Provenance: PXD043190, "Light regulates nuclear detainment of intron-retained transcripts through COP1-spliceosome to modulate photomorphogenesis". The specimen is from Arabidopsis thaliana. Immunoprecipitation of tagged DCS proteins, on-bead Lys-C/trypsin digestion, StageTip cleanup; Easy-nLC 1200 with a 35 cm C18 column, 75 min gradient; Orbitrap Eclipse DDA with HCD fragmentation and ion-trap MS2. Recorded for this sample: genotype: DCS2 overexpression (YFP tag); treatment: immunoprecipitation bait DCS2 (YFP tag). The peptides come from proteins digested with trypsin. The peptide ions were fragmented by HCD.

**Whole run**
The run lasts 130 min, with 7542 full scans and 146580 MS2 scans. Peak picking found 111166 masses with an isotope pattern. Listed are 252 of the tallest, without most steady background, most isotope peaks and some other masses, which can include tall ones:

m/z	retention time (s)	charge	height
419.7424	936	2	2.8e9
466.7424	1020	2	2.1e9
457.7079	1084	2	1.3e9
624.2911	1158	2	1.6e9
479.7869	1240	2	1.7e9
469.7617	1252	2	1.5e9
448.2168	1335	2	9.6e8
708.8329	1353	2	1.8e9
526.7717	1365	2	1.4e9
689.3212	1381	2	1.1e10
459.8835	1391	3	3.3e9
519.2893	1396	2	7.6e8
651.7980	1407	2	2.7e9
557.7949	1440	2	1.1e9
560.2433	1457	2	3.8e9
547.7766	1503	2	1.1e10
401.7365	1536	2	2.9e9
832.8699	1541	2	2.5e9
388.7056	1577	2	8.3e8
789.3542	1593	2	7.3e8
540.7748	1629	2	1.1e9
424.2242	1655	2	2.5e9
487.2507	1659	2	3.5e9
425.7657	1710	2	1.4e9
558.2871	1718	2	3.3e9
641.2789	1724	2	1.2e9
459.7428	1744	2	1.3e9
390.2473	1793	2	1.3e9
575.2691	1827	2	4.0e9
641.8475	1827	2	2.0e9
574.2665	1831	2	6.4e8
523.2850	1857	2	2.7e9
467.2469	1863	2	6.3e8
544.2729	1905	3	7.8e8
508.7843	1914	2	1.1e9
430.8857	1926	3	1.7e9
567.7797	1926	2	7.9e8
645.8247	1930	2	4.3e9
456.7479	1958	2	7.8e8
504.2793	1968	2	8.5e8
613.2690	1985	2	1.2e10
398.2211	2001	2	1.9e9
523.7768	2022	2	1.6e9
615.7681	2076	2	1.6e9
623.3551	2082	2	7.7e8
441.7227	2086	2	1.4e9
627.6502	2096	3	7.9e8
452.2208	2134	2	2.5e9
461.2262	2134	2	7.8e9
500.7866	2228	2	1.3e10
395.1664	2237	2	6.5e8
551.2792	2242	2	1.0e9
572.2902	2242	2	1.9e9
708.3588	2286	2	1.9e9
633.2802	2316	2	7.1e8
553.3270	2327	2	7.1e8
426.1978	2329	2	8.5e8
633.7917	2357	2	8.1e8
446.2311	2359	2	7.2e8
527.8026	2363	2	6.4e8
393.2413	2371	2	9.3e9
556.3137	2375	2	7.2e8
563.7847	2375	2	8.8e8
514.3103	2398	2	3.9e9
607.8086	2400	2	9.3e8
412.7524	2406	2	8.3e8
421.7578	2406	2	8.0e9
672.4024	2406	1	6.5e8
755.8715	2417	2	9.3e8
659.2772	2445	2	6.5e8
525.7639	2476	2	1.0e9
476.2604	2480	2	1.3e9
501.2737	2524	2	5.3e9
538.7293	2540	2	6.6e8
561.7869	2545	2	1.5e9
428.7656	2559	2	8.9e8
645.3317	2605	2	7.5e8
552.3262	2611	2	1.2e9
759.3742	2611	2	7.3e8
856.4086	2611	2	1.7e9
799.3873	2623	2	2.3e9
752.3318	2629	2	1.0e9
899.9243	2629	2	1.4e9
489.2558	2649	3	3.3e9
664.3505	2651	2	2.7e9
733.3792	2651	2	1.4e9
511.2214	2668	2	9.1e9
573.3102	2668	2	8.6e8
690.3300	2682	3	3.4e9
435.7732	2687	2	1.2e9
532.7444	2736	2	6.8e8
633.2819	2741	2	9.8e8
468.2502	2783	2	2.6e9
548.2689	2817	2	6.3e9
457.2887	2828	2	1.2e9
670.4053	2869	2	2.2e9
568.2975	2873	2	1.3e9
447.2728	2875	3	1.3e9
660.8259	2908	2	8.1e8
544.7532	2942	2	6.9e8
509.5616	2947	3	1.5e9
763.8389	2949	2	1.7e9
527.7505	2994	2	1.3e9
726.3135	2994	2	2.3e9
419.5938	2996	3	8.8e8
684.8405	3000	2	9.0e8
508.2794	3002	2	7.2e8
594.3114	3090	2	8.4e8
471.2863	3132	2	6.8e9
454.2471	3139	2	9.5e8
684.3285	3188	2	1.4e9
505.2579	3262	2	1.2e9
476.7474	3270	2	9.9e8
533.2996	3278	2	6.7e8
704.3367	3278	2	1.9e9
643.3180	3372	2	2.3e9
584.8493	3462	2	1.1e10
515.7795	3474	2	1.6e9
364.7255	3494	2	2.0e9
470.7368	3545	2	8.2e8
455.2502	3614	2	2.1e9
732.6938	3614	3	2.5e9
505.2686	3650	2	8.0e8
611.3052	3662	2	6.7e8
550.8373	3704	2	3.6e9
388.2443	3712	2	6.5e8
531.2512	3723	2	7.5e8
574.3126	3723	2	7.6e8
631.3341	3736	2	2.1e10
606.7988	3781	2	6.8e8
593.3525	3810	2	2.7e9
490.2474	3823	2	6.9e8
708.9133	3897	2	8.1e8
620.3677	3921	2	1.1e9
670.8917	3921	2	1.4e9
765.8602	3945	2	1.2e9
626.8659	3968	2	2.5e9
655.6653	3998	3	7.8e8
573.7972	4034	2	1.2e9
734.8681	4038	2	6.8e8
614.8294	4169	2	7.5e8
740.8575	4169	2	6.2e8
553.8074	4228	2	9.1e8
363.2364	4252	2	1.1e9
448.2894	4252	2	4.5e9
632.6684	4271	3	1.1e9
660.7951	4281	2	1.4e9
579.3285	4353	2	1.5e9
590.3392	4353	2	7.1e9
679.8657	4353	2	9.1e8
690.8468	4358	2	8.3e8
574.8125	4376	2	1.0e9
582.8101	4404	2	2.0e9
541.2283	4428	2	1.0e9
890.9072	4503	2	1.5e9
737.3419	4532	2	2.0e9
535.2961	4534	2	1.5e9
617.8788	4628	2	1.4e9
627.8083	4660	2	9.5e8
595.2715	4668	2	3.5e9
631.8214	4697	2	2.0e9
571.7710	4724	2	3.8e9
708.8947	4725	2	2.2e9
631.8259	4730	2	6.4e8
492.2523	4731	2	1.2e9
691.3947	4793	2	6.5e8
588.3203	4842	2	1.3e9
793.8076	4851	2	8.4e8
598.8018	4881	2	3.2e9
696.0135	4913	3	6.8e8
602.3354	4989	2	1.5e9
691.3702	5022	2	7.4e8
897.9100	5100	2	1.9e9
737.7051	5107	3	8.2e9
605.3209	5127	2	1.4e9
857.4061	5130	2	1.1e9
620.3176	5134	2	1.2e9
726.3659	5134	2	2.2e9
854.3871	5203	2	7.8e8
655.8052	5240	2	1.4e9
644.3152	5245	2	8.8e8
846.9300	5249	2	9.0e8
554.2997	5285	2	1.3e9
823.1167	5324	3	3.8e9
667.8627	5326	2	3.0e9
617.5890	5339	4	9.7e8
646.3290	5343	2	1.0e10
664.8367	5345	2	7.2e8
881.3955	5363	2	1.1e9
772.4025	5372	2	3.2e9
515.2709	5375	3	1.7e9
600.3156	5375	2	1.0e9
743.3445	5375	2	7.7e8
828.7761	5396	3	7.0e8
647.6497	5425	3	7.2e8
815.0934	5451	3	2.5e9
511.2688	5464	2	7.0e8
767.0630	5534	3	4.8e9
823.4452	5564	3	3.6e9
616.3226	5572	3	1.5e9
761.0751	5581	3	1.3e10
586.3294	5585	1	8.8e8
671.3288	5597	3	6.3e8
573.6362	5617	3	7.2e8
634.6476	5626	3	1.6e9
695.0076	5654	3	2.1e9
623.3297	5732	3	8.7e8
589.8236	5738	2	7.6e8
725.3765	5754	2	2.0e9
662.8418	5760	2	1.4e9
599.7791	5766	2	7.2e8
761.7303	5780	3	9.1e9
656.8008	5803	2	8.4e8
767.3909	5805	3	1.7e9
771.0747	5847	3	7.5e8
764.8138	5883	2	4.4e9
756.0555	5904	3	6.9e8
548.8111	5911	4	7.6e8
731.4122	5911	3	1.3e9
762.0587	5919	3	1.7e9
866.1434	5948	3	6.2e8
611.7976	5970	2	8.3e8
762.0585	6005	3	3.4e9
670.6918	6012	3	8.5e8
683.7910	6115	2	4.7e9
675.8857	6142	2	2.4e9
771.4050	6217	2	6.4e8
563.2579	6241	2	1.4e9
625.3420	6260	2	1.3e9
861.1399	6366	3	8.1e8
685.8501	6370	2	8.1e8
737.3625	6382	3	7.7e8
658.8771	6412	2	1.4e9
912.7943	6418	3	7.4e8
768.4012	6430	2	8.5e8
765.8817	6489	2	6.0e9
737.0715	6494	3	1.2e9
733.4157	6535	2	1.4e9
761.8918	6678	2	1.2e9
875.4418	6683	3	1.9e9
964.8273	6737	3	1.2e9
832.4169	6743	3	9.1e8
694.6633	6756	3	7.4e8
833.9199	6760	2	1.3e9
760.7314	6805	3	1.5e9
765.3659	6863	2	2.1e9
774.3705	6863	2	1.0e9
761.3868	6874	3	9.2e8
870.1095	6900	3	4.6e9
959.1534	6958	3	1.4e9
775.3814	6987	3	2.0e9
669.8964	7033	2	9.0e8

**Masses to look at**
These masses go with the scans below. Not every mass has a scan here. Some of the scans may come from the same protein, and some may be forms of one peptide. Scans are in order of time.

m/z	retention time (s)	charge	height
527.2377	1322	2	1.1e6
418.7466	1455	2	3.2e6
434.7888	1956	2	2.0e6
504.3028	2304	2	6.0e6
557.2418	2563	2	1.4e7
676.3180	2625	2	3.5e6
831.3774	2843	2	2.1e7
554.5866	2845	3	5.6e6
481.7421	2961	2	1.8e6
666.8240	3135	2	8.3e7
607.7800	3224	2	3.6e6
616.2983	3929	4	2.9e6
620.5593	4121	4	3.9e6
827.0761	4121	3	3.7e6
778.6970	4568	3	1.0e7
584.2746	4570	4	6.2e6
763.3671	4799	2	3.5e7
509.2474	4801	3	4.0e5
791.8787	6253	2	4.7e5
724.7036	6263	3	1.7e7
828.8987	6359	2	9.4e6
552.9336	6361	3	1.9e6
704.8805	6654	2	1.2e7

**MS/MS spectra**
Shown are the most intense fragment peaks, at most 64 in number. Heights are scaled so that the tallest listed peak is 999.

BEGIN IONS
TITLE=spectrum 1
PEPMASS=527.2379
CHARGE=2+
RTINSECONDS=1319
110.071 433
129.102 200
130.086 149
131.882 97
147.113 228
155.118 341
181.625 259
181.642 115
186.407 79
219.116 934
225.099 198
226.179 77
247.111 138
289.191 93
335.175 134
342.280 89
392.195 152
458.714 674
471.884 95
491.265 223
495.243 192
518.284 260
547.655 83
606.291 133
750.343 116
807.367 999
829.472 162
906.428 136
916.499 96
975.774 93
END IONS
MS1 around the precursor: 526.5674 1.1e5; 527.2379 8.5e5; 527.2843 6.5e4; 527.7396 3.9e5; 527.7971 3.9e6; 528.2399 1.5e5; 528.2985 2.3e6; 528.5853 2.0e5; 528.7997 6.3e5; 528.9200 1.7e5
Proposed peptide: M(ox)VGGSDVGGMK
Chance of being right: 99%
Identified fragments:
* 129.102 = y1-H2O
* 130.086 = y1-NH3
* 147.113 = y1
* 219.116 = a2
* 247.111 = b2
* 335.175 = y3
* 392.195 = y4
* 491.265 = y5
* 495.243 = prec-CH4SO++
* 606.291 = y6
* 750.343 = y8
* 807.367 = y9
* 906.428 = y10

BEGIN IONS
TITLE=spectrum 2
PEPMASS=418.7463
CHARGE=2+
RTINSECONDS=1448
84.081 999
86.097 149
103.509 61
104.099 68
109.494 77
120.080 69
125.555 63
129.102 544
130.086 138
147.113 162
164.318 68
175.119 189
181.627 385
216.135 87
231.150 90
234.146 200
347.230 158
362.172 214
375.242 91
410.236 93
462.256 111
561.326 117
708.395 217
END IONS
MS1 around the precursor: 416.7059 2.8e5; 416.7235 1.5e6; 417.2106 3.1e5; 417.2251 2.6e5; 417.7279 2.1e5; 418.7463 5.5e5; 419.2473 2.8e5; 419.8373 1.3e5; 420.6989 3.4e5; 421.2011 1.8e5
Proposed peptide: KFVDISK
Chance of being right: 99%
Identified fragments:
* 84.081 = immonium K-NH3
* 86.097 = immonium L/I
* 120.080 = immonium F
* 129.102 = y1-H2O
* 130.086 = y1-NH3
* 147.113 = y1
* 216.135 = y2-H2O
* 234.146 = y2
* 347.230 = y3
* 362.172 = internal FVD
* 375.242 = b3
* 410.236 = prec-NH3++
* 462.256 = y4
* 561.326 = y5
* 708.395 = y6

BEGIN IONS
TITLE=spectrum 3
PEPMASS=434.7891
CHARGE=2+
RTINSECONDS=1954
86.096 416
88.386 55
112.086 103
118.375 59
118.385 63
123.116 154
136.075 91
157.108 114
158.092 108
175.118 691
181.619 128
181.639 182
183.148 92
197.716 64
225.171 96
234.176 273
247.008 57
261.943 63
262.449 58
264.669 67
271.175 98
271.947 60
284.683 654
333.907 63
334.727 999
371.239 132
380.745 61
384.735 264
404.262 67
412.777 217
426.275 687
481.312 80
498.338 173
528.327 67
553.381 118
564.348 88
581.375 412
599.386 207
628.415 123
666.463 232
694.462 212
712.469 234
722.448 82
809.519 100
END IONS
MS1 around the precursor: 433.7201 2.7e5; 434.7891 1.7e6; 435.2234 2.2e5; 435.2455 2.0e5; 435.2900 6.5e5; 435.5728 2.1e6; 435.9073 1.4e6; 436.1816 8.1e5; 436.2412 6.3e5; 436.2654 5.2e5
Proposed peptide: RITPLLR
Chance of being right: 99%
Identified fragments:
* 86.096 = immonium L/I
* 112.086 = immonium R-NH3
* 157.108 = y1-H2O
* 158.092 = y1-NH3
* 175.118 = y1
* 271.175 = y2-NH3
* 371.239 = b3
* 426.275 = prec-NH3++
* 481.312 = y4-NH3
* 498.338 = y4
* 553.381 = a5
* 564.348 = b5-NH3
* 581.375 = b5
* 599.386 = y5
* 666.463 = a6
* 694.462 = b6
* 712.469 = y6

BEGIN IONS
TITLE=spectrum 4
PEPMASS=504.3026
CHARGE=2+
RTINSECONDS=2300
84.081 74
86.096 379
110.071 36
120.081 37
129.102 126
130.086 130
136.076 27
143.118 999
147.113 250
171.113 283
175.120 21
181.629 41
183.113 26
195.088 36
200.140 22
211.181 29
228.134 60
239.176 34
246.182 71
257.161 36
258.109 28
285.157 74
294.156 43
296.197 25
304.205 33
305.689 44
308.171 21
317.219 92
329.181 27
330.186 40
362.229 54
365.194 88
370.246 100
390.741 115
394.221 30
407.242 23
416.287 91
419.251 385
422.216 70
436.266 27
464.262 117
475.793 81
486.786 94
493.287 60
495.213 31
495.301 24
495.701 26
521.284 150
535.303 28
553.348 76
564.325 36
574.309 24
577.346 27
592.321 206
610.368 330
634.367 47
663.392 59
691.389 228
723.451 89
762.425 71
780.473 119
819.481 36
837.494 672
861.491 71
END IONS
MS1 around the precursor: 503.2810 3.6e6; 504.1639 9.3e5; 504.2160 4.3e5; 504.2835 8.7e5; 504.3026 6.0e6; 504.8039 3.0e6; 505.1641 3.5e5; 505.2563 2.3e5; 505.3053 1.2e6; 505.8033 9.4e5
Proposed peptide: GLGGLGHVAVK
Chance of being right: 99%
Identified fragments:
* 84.081 = immonium K-NH3
* 86.096 = immonium L/I
* 110.071 = immonium H
* 129.102 = y1-H2O
* 130.086 = y1-NH3
* 143.118 = a2
* 147.113 = y1
* 171.113 = b2
* 195.088 = internal GH
* 200.140 = a3
* 228.134 = b3
* 246.182 = y2
* 257.161 = a4
* 285.157 = b4
* 294.156 = internal GHV
* 305.689 = y6++
* 308.171 = internal LGH
* 317.219 = y3
* 362.229 = y7++
* 365.194 = internal GLGH
* 390.741 = y8++
* 407.242 = internal LGHV
* 416.287 = y4
* 419.251 = y9++
* 475.793 = y10++
* 495.301 = prec-H2O++
* 553.348 = y5
* 564.325 = a7
* 574.309 = b7-H2O
* 592.321 = b7
* 610.368 = y6
* 663.392 = a8
* 691.389 = b8
* 723.451 = y7
* 762.425 = b9
* 780.473 = y8
* 837.494 = y9
* 861.491 = b10

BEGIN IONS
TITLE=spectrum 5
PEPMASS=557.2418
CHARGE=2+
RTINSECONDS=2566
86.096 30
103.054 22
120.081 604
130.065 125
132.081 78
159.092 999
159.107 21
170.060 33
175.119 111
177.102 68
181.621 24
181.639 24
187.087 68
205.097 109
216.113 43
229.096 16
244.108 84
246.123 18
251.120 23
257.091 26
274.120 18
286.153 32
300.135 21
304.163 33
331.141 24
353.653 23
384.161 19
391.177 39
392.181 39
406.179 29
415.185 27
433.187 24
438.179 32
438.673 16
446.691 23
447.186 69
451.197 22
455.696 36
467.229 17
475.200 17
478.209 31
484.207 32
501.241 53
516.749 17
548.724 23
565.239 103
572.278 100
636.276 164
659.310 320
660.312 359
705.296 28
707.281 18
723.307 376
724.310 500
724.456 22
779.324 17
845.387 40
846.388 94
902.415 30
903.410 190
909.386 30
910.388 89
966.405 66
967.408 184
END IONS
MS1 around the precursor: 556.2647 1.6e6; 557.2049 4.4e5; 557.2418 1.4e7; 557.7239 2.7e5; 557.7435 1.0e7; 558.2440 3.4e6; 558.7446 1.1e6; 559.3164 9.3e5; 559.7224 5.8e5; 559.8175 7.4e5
Proposed peptide: FGWSANM(ox)ER
Chance of being right: 99%
Identified fragments:
* 120.081 = immonium F
* 159.092 = immonium W
* 175.119 = y1
* 177.102 = a2
* 187.087 = b2-H2O
* 205.097 = b2
* 216.113 = internal GW-CO
* 244.108 = internal GW
* 274.120 = y4-H2O++
* 286.153 = y2-H2O
* 304.163 = y2
* 331.141 = internal GWS
* 391.177 = b3
* 433.187 = y3-H2O
* 446.691 = y7-NH3++
* 451.197 = y3
* 475.200 = y8-NH3++
* 478.209 = b4
* 501.241 = y4-CH4SO
* 548.724 = prec-NH3++
* 565.239 = y4
* 572.278 = y5-CH4SO
* 636.276 = y5
* 659.310 = y6-CH4SO
* 705.296 = y6-H2O
* 723.307 = y6
* 845.387 = y7-CH4SO
* 902.415 = y8-CH4SO
* 909.386 = y7
* 966.405 = y8

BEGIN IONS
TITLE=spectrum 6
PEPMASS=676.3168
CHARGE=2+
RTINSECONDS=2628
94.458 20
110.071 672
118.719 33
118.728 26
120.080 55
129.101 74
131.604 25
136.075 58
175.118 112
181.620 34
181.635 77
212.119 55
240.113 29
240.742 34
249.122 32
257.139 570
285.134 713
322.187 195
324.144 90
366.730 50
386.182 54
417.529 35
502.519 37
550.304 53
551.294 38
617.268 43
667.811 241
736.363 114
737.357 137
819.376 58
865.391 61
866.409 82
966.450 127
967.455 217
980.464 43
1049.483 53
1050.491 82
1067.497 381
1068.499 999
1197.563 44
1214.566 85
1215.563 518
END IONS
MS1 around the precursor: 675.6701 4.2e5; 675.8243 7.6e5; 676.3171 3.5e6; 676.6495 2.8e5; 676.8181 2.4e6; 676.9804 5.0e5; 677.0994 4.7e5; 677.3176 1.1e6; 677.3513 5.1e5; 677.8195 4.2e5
Proposed peptide: HFTTEGEVEFR
Chance of being right: 99%
Identified fragments:
* 110.071 = immonium H
* 120.080 = immonium F
* 175.118 = y1
* 249.122 = internal FT
* 257.139 = a2
* 285.134 = b2
* 322.187 = y2
* 386.182 = b3
* 736.363 = y6
* 966.450 = y8
* 1049.483 = y9-H2O
* 1067.497 = y9
* 1214.566 = y10

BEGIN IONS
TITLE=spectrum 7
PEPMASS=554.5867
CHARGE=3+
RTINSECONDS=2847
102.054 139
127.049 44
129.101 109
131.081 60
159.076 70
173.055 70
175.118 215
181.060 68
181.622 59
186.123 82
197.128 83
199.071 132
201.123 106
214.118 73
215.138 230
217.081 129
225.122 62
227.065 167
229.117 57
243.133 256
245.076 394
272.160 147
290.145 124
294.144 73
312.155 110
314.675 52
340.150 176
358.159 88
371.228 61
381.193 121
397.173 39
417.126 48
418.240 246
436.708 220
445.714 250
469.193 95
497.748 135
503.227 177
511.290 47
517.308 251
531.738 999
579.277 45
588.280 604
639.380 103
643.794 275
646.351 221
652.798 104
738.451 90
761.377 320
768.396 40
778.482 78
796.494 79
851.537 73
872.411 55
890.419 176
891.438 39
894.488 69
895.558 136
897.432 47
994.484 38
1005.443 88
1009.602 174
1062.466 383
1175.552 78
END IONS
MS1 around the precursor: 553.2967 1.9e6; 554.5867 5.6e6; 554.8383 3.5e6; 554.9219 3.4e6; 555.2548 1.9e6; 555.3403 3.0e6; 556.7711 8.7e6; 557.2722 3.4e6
Proposed peptide: EDLELGDEDEVKDR
Chance of being right: 99%
Identified fragments:
* 102.054 = a1
* 173.055 = internal GD
* 175.118 = y1
* 201.123 = internal DL-CO
* 215.138 = internal LE-CO
* 217.081 = a2
* 225.122 = internal LE-H2O
* 227.065 = b2-H2O
* 229.117 = internal DL
* 243.133 = internal LE
* 245.076 = b2
* 290.145 = y2
* 314.675 = y5-H2O++
* 340.150 = b3-H2O
* 358.159 = b3
* 381.193 = y6++
* 417.126 = internal GDED
* 418.240 = y3
* 436.708 = y7-H2O++
* 445.714 = y7++
* 469.193 = b4-H2O
* 503.227 = y8++
* 517.308 = y4
* 531.738 = y9++
* 579.277 = y10-H2O++
* 588.280 = y10++
* 643.794 = y11-H2O++
* 646.351 = y5
* 652.798 = y11++
* 761.377 = y6
* 872.411 = y7-H2O
* 890.419 = y7
* 1005.443 = y8
* 1062.466 = y9
* 1175.552 = y10

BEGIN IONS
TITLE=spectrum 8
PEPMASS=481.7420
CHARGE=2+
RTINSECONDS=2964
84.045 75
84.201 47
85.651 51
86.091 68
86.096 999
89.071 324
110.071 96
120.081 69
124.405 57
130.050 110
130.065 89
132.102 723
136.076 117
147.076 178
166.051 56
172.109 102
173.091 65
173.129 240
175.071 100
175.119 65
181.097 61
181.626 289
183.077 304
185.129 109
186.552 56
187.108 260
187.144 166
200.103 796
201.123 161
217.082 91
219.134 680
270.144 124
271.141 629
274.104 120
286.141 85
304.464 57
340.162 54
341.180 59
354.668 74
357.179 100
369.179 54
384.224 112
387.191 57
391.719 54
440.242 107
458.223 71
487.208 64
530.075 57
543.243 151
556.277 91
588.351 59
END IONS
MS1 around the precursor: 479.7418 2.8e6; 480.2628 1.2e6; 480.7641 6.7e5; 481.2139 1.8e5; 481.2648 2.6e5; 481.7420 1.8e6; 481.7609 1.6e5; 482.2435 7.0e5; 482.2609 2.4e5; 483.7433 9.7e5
Proposed peptide: AQALGDTSSL
Chance of being right: 99%
Identified fragments:
* 84.045 = immonium Q-NH3
* 86.096 = immonium L/I
* 132.102 = y1
* 147.076 = internal SS-CO
* 172.109 = a2
* 175.071 = internal SS
* 183.077 = b2-NH3
* 185.129 = internal AL
* 200.103 = b2
* 201.123 = y2-H2O
* 217.082 = internal DT
* 219.134 = y2
* 271.141 = b3
* 274.104 = internal GDT
* 286.141 = internal LGD
* 357.179 = internal ALGD
* 384.224 = b4
* 556.277 = b6

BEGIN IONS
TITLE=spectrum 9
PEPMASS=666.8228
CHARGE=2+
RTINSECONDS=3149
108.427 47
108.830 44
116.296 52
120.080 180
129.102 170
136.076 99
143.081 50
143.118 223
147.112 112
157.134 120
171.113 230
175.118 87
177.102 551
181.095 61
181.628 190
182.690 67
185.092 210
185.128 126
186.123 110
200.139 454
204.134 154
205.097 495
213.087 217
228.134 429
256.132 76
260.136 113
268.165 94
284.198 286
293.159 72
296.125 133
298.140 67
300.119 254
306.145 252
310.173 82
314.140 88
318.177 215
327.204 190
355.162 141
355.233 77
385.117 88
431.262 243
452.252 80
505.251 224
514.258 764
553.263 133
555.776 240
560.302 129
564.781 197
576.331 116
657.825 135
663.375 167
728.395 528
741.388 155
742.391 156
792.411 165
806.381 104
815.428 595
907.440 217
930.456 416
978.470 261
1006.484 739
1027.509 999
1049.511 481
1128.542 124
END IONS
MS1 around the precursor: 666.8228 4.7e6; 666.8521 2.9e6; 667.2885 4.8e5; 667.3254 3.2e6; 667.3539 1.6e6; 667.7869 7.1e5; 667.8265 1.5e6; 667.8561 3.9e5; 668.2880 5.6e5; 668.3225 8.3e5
Proposed peptide: GFTPDSPAELGNK
Chance of being right: 95%
Identified fragments:
* 120.080 = immonium F
* 129.102 = y1-H2O
* 143.118 = internal LG-CO
* 147.112 = y1
* 171.113 = internal LG
* 177.102 = a2
* 185.092 = internal SP
* 205.097 = b2
* 213.087 = internal PD
* 298.140 = internal PAE
* 300.119 = internal PDS
* 306.145 = b3
* 318.177 = y3
* 431.262 = y4
* 505.251 = y10-H2O++
* 514.258 = y10++
* 555.776 = y11-H2O++
* 560.302 = y5
* 564.781 = y11++
* 657.825 = prec-H2O++
* 728.395 = y7
* 815.428 = y8
* 930.456 = y9
* 1027.509 = y10

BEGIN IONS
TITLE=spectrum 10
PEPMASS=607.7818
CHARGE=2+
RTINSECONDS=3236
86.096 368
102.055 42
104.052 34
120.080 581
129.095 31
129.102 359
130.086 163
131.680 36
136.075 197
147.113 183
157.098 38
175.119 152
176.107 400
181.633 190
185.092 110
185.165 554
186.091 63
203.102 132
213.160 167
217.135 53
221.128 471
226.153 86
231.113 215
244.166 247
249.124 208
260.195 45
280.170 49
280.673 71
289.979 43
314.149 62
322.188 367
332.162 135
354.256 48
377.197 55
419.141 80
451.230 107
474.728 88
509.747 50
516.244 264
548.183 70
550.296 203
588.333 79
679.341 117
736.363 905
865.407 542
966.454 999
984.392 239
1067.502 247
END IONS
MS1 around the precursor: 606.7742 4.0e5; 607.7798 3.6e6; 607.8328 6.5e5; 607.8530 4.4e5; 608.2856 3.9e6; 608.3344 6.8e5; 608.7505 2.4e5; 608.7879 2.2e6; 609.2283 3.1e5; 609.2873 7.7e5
Compared with scan 6, the neutral mass is about 137.07 Da lighter. The peaks in common include that scan's y1, y2, y6, y8 and y9.
Proposed peptide: FTTEGEVEFR
Chance of being right: 90%
Identified fragments:
* 102.055 = immonium E
* 120.080 = immonium F
* 175.119 = y1
* 185.092 = internal TT-H2O
* 203.102 = internal TT
* 221.128 = a2
* 231.113 = b2-H2O
* 249.124 = b2
* 322.188 = y2
* 332.162 = b3-H2O
* 451.230 = y3
* 474.728 = y8-H2O++
* 550.296 = y4
* 679.341 = y5
* 736.363 = y6
* 865.407 = y7
* 966.454 = y8
* 1067.502 = y9

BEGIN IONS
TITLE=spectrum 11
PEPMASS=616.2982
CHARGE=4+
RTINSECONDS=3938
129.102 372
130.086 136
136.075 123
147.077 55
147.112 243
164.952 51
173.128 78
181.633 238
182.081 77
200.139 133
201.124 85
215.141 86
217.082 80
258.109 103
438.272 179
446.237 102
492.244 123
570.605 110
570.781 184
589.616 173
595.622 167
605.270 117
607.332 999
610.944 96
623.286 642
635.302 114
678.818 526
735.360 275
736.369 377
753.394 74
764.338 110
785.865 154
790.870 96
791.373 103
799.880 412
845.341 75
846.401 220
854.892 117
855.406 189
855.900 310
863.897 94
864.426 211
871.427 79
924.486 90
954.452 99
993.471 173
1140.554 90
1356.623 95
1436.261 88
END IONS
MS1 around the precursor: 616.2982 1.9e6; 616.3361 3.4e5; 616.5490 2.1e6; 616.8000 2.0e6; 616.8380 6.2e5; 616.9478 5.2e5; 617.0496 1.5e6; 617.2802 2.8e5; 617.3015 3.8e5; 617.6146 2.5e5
Proposed peptide: KTFDMIQEISESENKEDYKK
Chance of being right: 99%
Identified fragments:
* 129.102 = y1-H2O
* 130.086 = y1-NH3
* 136.075 = immonium Y
* 147.112 = y1
* 173.128 = internal IS-CO
* 201.124 = internal IS
* 217.082 = internal SE
* 258.109 = internal QE
* 438.272 = y3
* 492.244 = b4
* 570.781 = y9++
* 605.270 = b5-H2O
* 623.286 = b5
* 635.302 = y10++
* 678.818 = y11++
* 735.360 = y12++
* 736.369 = b6
* 790.870 = y13-H2O++
* 791.373 = y13-NH3++
* 799.880 = y13++
* 864.426 = b7
* 924.486 = y7
* 993.471 = b8
* 1140.554 = y9
* 1356.623 = y11

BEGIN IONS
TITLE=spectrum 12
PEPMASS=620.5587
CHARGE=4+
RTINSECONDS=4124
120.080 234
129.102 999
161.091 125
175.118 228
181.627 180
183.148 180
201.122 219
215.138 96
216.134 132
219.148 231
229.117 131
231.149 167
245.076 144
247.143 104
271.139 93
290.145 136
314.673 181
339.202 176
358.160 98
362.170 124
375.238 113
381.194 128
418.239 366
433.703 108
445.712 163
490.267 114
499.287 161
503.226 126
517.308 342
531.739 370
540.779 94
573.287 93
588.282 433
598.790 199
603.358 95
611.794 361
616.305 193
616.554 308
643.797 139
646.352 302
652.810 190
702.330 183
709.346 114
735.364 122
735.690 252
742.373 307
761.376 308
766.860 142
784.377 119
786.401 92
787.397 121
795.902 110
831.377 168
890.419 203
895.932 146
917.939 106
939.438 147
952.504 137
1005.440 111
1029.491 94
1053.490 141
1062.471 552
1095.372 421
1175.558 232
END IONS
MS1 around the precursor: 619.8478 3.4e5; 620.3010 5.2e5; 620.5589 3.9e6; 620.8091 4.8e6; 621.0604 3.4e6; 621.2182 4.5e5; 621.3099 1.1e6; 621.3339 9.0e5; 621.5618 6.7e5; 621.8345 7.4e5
Compared with scan 7, the neutral mass is about 817.47 Da heavier. Shared peaks include that scan's y7++, y8, y8++, y9, y9++, y10, y10++ and y11++.
Proposed peptide: KFVDISKEDLELGDEDEVKDR
Chance of being right: 99%
Identified fragments:
* 120.080 = immonium F
* 175.118 = y1
* 201.122 = internal IS
* 216.134 = internal SK
* 219.148 = internal FV-CO
* 229.117 = internal DI
* 245.076 = internal ED
* 247.143 = internal FV
* 290.145 = y2
* 314.673 = y5-H2O++
* 358.160 = internal EDL
* 362.170 = internal FVD
* 375.238 = b3
* 381.194 = y6++
* 418.239 = y3
* 445.712 = y7++
* 490.267 = b4
* 503.226 = y8++
* 517.308 = y4
* 531.739 = y9++
* 588.282 = y10++
* 603.358 = b5
* 616.305 = prec-NH3++++
* 616.554 = prec-NH3++++ isotope
* 643.797 = y11-H2O++
* 646.352 = y5
* 652.810 = y11++
* 702.330 = y18+++
* 709.346 = y12++
* 735.364 = y19+++
* 761.376 = y6
* 766.860 = y13++
* 784.377 = y20+++
* 786.401 = b14-H2O++
* 831.377 = y14++
* 890.419 = y7
* 1005.440 = y8
* 1062.471 = y9
* 1175.558 = y10

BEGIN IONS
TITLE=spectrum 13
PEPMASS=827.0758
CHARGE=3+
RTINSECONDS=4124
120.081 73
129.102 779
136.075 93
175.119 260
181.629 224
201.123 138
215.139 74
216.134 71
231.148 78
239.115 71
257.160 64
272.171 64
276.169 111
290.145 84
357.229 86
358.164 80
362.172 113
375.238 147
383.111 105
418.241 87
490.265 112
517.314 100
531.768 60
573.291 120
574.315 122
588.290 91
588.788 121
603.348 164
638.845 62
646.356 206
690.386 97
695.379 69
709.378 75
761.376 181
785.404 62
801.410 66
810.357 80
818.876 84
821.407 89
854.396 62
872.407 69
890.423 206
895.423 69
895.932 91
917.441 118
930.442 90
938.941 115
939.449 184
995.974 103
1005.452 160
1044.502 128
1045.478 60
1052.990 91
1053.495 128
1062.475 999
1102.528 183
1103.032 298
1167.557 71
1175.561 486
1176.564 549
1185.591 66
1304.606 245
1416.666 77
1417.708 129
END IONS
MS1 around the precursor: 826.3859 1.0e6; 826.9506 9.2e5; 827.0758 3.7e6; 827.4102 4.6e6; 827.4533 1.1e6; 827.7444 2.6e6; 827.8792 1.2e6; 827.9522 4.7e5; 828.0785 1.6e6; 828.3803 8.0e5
Same neutral mass as scan 12, in a different charge state and at about the same time. The peaks in common include scan 12's y4, y5, y6, y7, y8, y9, y10 and y10++.
Proposed peptide: KFVDISKEDLELGDEDEVKDR
Chance of being right: 99%
Identified fragments:
* 120.081 = immonium F
* 175.119 = y1
* 201.123 = internal IS
* 216.134 = internal SK
* 276.169 = b2
* 290.145 = y2
* 357.229 = b3-H2O
* 362.172 = internal FVD
* 375.238 = b3
* 418.241 = y3
* 490.265 = b4
* 517.314 = y4
* 531.768 = b9++
* 588.290 = y10++
* 588.788 = y10++ isotope
* 603.348 = b5
* 646.356 = y5
* 690.386 = b6
* 709.378 = b12++
* 761.376 = y6
* 821.407 = prec-NH3+++
* 872.407 = y7-H2O
* 890.423 = y7
* 895.423 = y15++
* 895.932 = y15++ isotope
* 917.441 = b16++
* 930.442 = y16-NH3++
* 938.941 = y16++
* 939.449 = y16++ isotope
* 1005.452 = y8
* 1044.502 = y18-NH3++
* 1052.990 = y18++
* 1053.495 = y18++ isotope
* 1062.475 = y9
* 1102.528 = y19++
* 1103.032 = y19++ isotope
* 1167.557 = y20-NH3++
* 1175.561 = y10
* 1176.564 = y10 isotope
* 1304.606 = y11
* 1417.708 = y12

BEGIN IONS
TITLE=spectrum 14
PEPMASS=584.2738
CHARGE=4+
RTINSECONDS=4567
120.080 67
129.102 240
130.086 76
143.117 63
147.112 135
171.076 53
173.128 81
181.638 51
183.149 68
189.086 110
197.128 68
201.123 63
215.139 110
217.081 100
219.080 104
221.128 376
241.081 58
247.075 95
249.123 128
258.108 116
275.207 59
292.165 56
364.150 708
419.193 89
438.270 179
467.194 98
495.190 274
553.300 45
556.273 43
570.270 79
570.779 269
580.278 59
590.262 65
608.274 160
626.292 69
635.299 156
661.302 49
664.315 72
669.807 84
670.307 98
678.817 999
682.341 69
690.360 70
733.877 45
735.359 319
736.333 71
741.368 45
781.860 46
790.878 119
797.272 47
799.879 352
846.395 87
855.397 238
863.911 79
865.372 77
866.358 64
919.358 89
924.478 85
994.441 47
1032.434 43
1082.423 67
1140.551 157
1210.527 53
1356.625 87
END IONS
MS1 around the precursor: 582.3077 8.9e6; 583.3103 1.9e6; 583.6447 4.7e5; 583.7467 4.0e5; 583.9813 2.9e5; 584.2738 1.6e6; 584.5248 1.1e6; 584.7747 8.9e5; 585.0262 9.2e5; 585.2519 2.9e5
Compared with scan 11, the neutral mass is about 128.10 Da lighter. Recurring here: scan 11's y7, y9, y9++, y10++, y11, y11++, y12++ and y13++. Shifted by that mass: scan 11's b4 to 364.150 (b3 here), b5 to 495.190 (b4 here), b6 to 608.274 (b5 here), b7 to 736.333 (b6 here), b8 to 865.372 (b7 here).
Proposed peptide: TFDMIQEISESENKEDYKK
Chance of being right: 99%
Identified fragments:
* 120.080 = immonium F
* 129.102 = y1-H2O
* 130.086 = y1-NH3
* 147.112 = y1
* 173.128 = internal IS-CO
* 189.086 = internal SE-CO
* 201.123 = internal IS
* 217.081 = internal SE
* 219.080 = internal DM-CO
* 221.128 = a2
* 247.075 = internal DM
* 249.123 = b2
* 258.108 = internal QE
* 275.207 = y2
* 292.165 = internal YK
* 364.150 = b3
* 438.270 = y3
* 467.194 = a4
* 495.190 = b4
* 553.300 = y4
* 570.779 = y9++
* 580.278 = a5
* 590.262 = b5-H2O
* 608.274 = b5
* 626.292 = y10-H2O++
* 635.299 = y10++
* 669.807 = y11-H2O++
* 670.307 = y11-NH3++
* 678.817 = y11++
* 682.341 = y5
* 735.359 = y12++
* 736.333 = b6
* 790.878 = y13-H2O++
* 799.879 = y13++
* 855.397 = y14-NH3++
* 863.911 = y14++
* 865.372 = b7
* 924.478 = y7
* 1140.551 = y9
* 1356.625 = y11

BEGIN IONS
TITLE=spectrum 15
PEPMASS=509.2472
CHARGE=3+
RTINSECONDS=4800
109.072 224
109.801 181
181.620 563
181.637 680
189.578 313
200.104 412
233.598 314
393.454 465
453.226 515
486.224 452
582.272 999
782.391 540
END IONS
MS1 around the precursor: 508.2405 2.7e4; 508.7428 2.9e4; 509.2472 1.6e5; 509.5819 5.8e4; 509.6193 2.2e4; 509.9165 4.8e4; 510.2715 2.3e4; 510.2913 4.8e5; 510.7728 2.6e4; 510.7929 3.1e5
Proposed peptide: AQALGDTSSLEFMR
Chance of being right: 90%
Identified fragments:
* 200.104 = b2
* 453.226 = y3
* 582.272 = y4
* 782.391 = y6

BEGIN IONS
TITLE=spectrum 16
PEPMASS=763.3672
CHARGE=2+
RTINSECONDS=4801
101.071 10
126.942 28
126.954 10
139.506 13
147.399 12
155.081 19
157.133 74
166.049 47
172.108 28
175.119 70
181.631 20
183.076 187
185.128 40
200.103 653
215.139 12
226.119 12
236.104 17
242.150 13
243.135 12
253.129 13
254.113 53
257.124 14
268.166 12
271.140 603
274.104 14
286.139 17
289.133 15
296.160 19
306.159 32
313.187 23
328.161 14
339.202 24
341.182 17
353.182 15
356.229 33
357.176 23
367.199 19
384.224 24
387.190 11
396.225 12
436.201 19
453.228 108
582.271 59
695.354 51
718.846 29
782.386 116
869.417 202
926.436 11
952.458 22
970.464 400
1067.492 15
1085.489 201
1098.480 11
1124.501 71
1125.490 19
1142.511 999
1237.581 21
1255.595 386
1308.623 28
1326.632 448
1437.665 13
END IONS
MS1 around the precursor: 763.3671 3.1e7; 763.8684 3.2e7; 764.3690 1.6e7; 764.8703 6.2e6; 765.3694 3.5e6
Same neutral mass as scan 15, in a different charge state and at about the same time. The peaks in common include that scan's b2, y3, y4 and y6.
Proposed peptide: AQALGDTSSLEFMR
Chance of being right: 99%
Identified fragments:
* 101.071 = immonium Q
* 157.133 = internal AL-CO
* 172.108 = a2
* 175.119 = y1
* 183.076 = b2-NH3
* 185.128 = internal AL
* 200.103 = b2
* 215.139 = internal LE-CO
* 242.150 = internal ALG
* 243.135 = internal LE
* 253.129 = b3-H2O
* 254.113 = b3-NH3
* 271.140 = b3
* 274.104 = internal GDT
* 286.139 = internal LGD
* 289.133 = y2-NH3
* 306.159 = y2
* 313.187 = internal QAL
* 356.229 = a4
* 357.176 = internal ALGD
* 367.199 = b4-NH3
* 384.224 = b4
* 387.190 = internal LGDT
* 436.201 = y3-NH3
* 453.228 = y3
* 582.271 = y4
* 695.354 = y5
* 718.846 = y13-H2O++
* 782.386 = y6
* 869.417 = y7
* 952.458 = y8-H2O
* 970.464 = y8
* 1067.492 = y9-H2O
* 1085.489 = y9
* 1124.501 = y10-H2O
* 1125.490 = y10-NH3
* 1142.511 = y10
* 1237.581 = y11-H2O
* 1255.595 = y11
* 1308.623 = y12-H2O
* 1326.632 = y12
* 1437.665 = y13-NH3

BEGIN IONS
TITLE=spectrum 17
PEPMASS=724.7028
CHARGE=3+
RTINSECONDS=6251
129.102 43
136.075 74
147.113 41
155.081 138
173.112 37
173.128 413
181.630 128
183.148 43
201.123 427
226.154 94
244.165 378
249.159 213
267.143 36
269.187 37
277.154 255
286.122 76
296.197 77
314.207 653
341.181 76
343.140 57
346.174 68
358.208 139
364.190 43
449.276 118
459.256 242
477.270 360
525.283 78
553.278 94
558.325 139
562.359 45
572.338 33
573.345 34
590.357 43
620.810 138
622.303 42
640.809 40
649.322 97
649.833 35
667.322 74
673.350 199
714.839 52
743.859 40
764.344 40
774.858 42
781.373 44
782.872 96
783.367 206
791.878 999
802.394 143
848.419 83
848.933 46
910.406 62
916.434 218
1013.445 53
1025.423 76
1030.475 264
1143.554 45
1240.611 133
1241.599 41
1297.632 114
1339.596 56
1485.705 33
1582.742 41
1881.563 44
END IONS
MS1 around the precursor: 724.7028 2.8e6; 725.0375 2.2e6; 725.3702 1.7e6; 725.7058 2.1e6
Proposed peptide: SILYIPGMGPLNNEDVTNPK
Chance of being right: 99%
Identified fragments:
* 129.102 = y1-H2O
* 136.075 = immonium Y
* 147.113 = y1
* 155.081 = internal PG
* 173.128 = a2
* 201.123 = b2
* 226.154 = y2-H2O
* 244.165 = y2
* 249.159 = internal LY-CO
* 277.154 = internal LY
* 286.122 = internal PGM
* 296.197 = b3-H2O
* 314.207 = b3
* 341.181 = y3-NH3
* 343.140 = internal PGMG
* 358.208 = y3
* 449.276 = a4
* 459.256 = y4
* 477.270 = b4
* 553.278 = internal PGMGPL
* 558.325 = y5
* 562.359 = a5
* 572.338 = b5-H2O
* 590.357 = b5
* 620.810 = y11++
* 640.809 = y12-NH3++
* 649.322 = y12++
* 673.350 = y6
* 714.839 = y13++
* 782.872 = y15-H2O++
* 783.367 = y15-NH3++
* 791.878 = y15++
* 802.394 = y7
* 848.419 = y16++
* 916.434 = y8
* 1013.445 = y9-NH3
* 1030.475 = y9
* 1143.554 = y10
* 1240.611 = y11
* 1297.632 = y12
* 1485.705 = y14
* 1582.742 = y15

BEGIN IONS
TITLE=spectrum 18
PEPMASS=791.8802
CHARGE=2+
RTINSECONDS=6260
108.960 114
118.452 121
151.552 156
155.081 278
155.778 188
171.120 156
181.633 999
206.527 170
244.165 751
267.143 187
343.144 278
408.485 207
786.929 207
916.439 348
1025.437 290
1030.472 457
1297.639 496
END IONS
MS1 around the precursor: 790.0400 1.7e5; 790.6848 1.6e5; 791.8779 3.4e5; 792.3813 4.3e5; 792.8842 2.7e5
Compared with scan 17, this peptide measures about 589.34 Da lighter. Shared peaks include scan 17's y2, y8, y9 and y12.
Proposed peptide: PGMGPLNNEDVTNPK
Chance of being right: 99%
Identified fragments:
* 155.081 = b2
* 244.165 = y2
* 343.144 = b4
* 916.439 = y8
* 1025.437 = b10
* 1030.472 = y9
* 1297.639 = y12

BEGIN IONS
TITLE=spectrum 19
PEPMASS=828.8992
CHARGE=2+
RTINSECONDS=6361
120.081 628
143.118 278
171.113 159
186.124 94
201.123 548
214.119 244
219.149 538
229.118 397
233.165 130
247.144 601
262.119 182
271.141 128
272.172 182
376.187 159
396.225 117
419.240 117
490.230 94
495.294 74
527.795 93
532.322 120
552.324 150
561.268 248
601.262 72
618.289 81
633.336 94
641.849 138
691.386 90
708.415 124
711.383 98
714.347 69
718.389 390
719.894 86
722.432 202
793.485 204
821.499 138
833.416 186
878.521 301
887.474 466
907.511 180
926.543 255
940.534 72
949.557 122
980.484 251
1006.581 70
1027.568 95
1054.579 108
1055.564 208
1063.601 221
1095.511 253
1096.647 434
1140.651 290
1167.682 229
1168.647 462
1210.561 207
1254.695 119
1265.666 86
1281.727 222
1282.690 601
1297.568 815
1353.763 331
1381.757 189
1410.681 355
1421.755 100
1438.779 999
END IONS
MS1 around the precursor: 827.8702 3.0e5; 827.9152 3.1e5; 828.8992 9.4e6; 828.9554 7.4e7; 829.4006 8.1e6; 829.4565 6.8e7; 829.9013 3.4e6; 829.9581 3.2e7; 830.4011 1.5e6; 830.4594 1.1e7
Proposed peptide: VFISDDFDGELFPR
Chance of being right: 99%
Identified fragments:
* 120.081 = immonium F
* 219.149 = a2
* 247.144 = b2
* 272.172 = y2
* 419.240 = y3
* 532.322 = y4
* 718.389 = y6
* 833.416 = y7
* 980.484 = y8
* 1095.511 = y9
* 1297.568 = y11

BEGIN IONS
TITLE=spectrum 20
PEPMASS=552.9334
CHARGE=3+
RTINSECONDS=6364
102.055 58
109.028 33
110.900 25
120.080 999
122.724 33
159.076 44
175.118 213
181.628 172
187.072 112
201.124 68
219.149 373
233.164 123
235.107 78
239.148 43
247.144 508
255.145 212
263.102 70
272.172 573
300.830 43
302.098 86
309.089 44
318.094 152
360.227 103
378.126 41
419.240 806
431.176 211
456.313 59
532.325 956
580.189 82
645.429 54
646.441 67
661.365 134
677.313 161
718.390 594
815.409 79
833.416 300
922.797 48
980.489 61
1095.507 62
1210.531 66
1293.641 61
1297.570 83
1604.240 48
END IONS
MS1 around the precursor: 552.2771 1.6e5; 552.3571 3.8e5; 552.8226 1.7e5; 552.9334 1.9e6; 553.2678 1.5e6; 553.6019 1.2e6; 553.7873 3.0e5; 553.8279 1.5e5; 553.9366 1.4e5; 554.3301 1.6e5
Same neutral mass as scan 19, at another charge and at about the same time. The peaks in common include scan 19's y2, y3, y4, y6, y7, y8, y9 and y11.
Proposed peptide: VFISDDFDGELFPR
Chance of being right: 99%
Identified fragments:
* 102.055 = immonium E
* 120.080 = immonium F
* 159.076 = internal GE-CO
* 175.118 = y1
* 187.072 = internal GE
* 201.124 = internal IS
* 219.149 = a2
* 235.107 = internal DF-CO
* 247.144 = b2
* 255.145 = y2-NH3
* 263.102 = internal DF
* 272.172 = y2
* 302.098 = internal DGE
* 318.094 = internal SDD
* 360.227 = b3
* 378.126 = internal DDF
* 419.240 = y3
* 431.176 = internal ISDD
* 532.325 = y4
* 661.365 = y5
* 677.313 = b6
* 718.390 = y6
* 815.409 = y7-H2O
* 833.416 = y7
* 980.489 = y8
* 1095.507 = y9
* 1210.531 = y10
* 1297.570 = y11

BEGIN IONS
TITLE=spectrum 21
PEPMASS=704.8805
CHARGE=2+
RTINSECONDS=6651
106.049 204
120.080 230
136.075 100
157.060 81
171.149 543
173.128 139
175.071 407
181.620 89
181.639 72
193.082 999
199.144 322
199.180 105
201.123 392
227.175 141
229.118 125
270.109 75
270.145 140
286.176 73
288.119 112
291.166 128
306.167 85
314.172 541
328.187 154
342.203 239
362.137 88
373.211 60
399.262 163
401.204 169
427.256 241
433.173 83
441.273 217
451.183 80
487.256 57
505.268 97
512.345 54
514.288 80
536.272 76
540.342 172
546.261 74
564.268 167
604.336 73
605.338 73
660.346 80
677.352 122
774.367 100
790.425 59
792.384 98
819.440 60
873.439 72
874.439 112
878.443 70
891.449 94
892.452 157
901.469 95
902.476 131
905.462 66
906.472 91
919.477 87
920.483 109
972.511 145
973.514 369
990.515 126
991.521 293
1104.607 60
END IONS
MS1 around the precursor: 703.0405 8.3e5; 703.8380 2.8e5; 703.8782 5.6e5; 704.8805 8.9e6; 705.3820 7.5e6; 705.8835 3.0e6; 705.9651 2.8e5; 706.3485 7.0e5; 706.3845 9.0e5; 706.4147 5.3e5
Proposed peptide: VVDLLYDTAIISS
Chance of being right: 99%
Identified fragments:
* 106.049 = y1
* 136.075 = immonium Y
* 171.149 = a2
* 173.128 = internal IS-CO
* 175.071 = y2-H2O
* 193.082 = y2
* 199.144 = b2
* 199.180 = internal LL-CO
* 201.123 = internal IS
* 227.175 = internal LL
* 229.118 = internal DL
* 270.109 = internal DTA-H2O
* 286.176 = a3
* 288.119 = internal DTA
* 306.167 = y3
* 314.172 = b3
* 328.187 = internal VDL
* 342.203 = internal DLL
* 399.262 = a4
* 401.204 = internal DTAI
* 427.256 = b4
* 441.273 = internal VDLL
* 451.183 = internal YDTA
* 505.268 = internal DLLY
* 512.345 = a5
* 540.342 = b5
* 901.469 = b8-H2O
* 919.477 = b8
* 972.511 = b9-H2O
* 990.515 = b9

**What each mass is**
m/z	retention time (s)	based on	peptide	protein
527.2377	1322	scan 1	M(ox)VGGSDVGGMK	CAD9
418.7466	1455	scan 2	KFVDISK	HSP90-5
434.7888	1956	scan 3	RITPLLR	HSP90-5
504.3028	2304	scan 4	GLGGLGHVAVK	CAD9 (or a close relative)
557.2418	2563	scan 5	FGWSANM(ox)ER	HSP90-5 (or a close relative)
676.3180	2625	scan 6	HFTTEGEVEFR	HSP90-5 (or a close relative)
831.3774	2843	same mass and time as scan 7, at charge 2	EDLELGDEDEVKDR	HSP90-5
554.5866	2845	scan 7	EDLELGDEDEVKDR	HSP90-5
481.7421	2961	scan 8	AQALGDTSSL	HSP90-5
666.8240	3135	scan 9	GFTPDSPAELGNK	HSP90-5
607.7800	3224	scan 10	FTTEGEVEFR	HSP90-5 (or a close relative)
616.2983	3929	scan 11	KTFDMIQEISESENKEDYKK	HSP90-5
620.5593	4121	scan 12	KFVDISKEDLELGDEDEVKDR	HSP90-5
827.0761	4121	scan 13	KFVDISKEDLELGDEDEVKDR	HSP90-5
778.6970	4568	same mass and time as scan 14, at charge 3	TFDMIQEISESENKEDYKK	HSP90-5
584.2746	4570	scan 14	TFDMIQEISESENKEDYKK	HSP90-5
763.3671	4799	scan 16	AQALGDTSSLEFMR	HSP90-5
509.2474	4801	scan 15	AQALGDTSSLEFMR	HSP90-5
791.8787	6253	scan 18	PGMGPLNNEDVTNPK	HSP90-5
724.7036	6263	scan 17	SILYIPGMGPLNNEDVTNPK	HSP90-5
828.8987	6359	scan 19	VFISDDFDGELFPR	HSP90-5 (or a close relative)
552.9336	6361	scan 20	VFISDDFDGELFPR	HSP90-5 (or a close relative)
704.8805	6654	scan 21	VVDLLYDTAIISS	HSP90-5

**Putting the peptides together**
- Scans 1 and 4: 2 peptides of Probable cinnamyl alcohol dehydrogenase 9 (CAD9, P42734). These scans cover residues 191-201 and 297-307 of its 360 residues. 1 of the peptides could also come from a close relative.
- Scans 2, 3, 5, 6, 7, 8, 9, 10, 11, 12, 13, 14, 15, 16, 17, 18, 19, 20 and 21: 16 peptides of Heat shock protein 90-5, chloroplastic (HSP90-5, Q9SIF2). These scans cover residues 367-397, 408-421, 460-479, 501-507, 583-603, 645-653, 657-670 and 703-728 of its 780 residues. 4 of the peptides could also come from a close relative.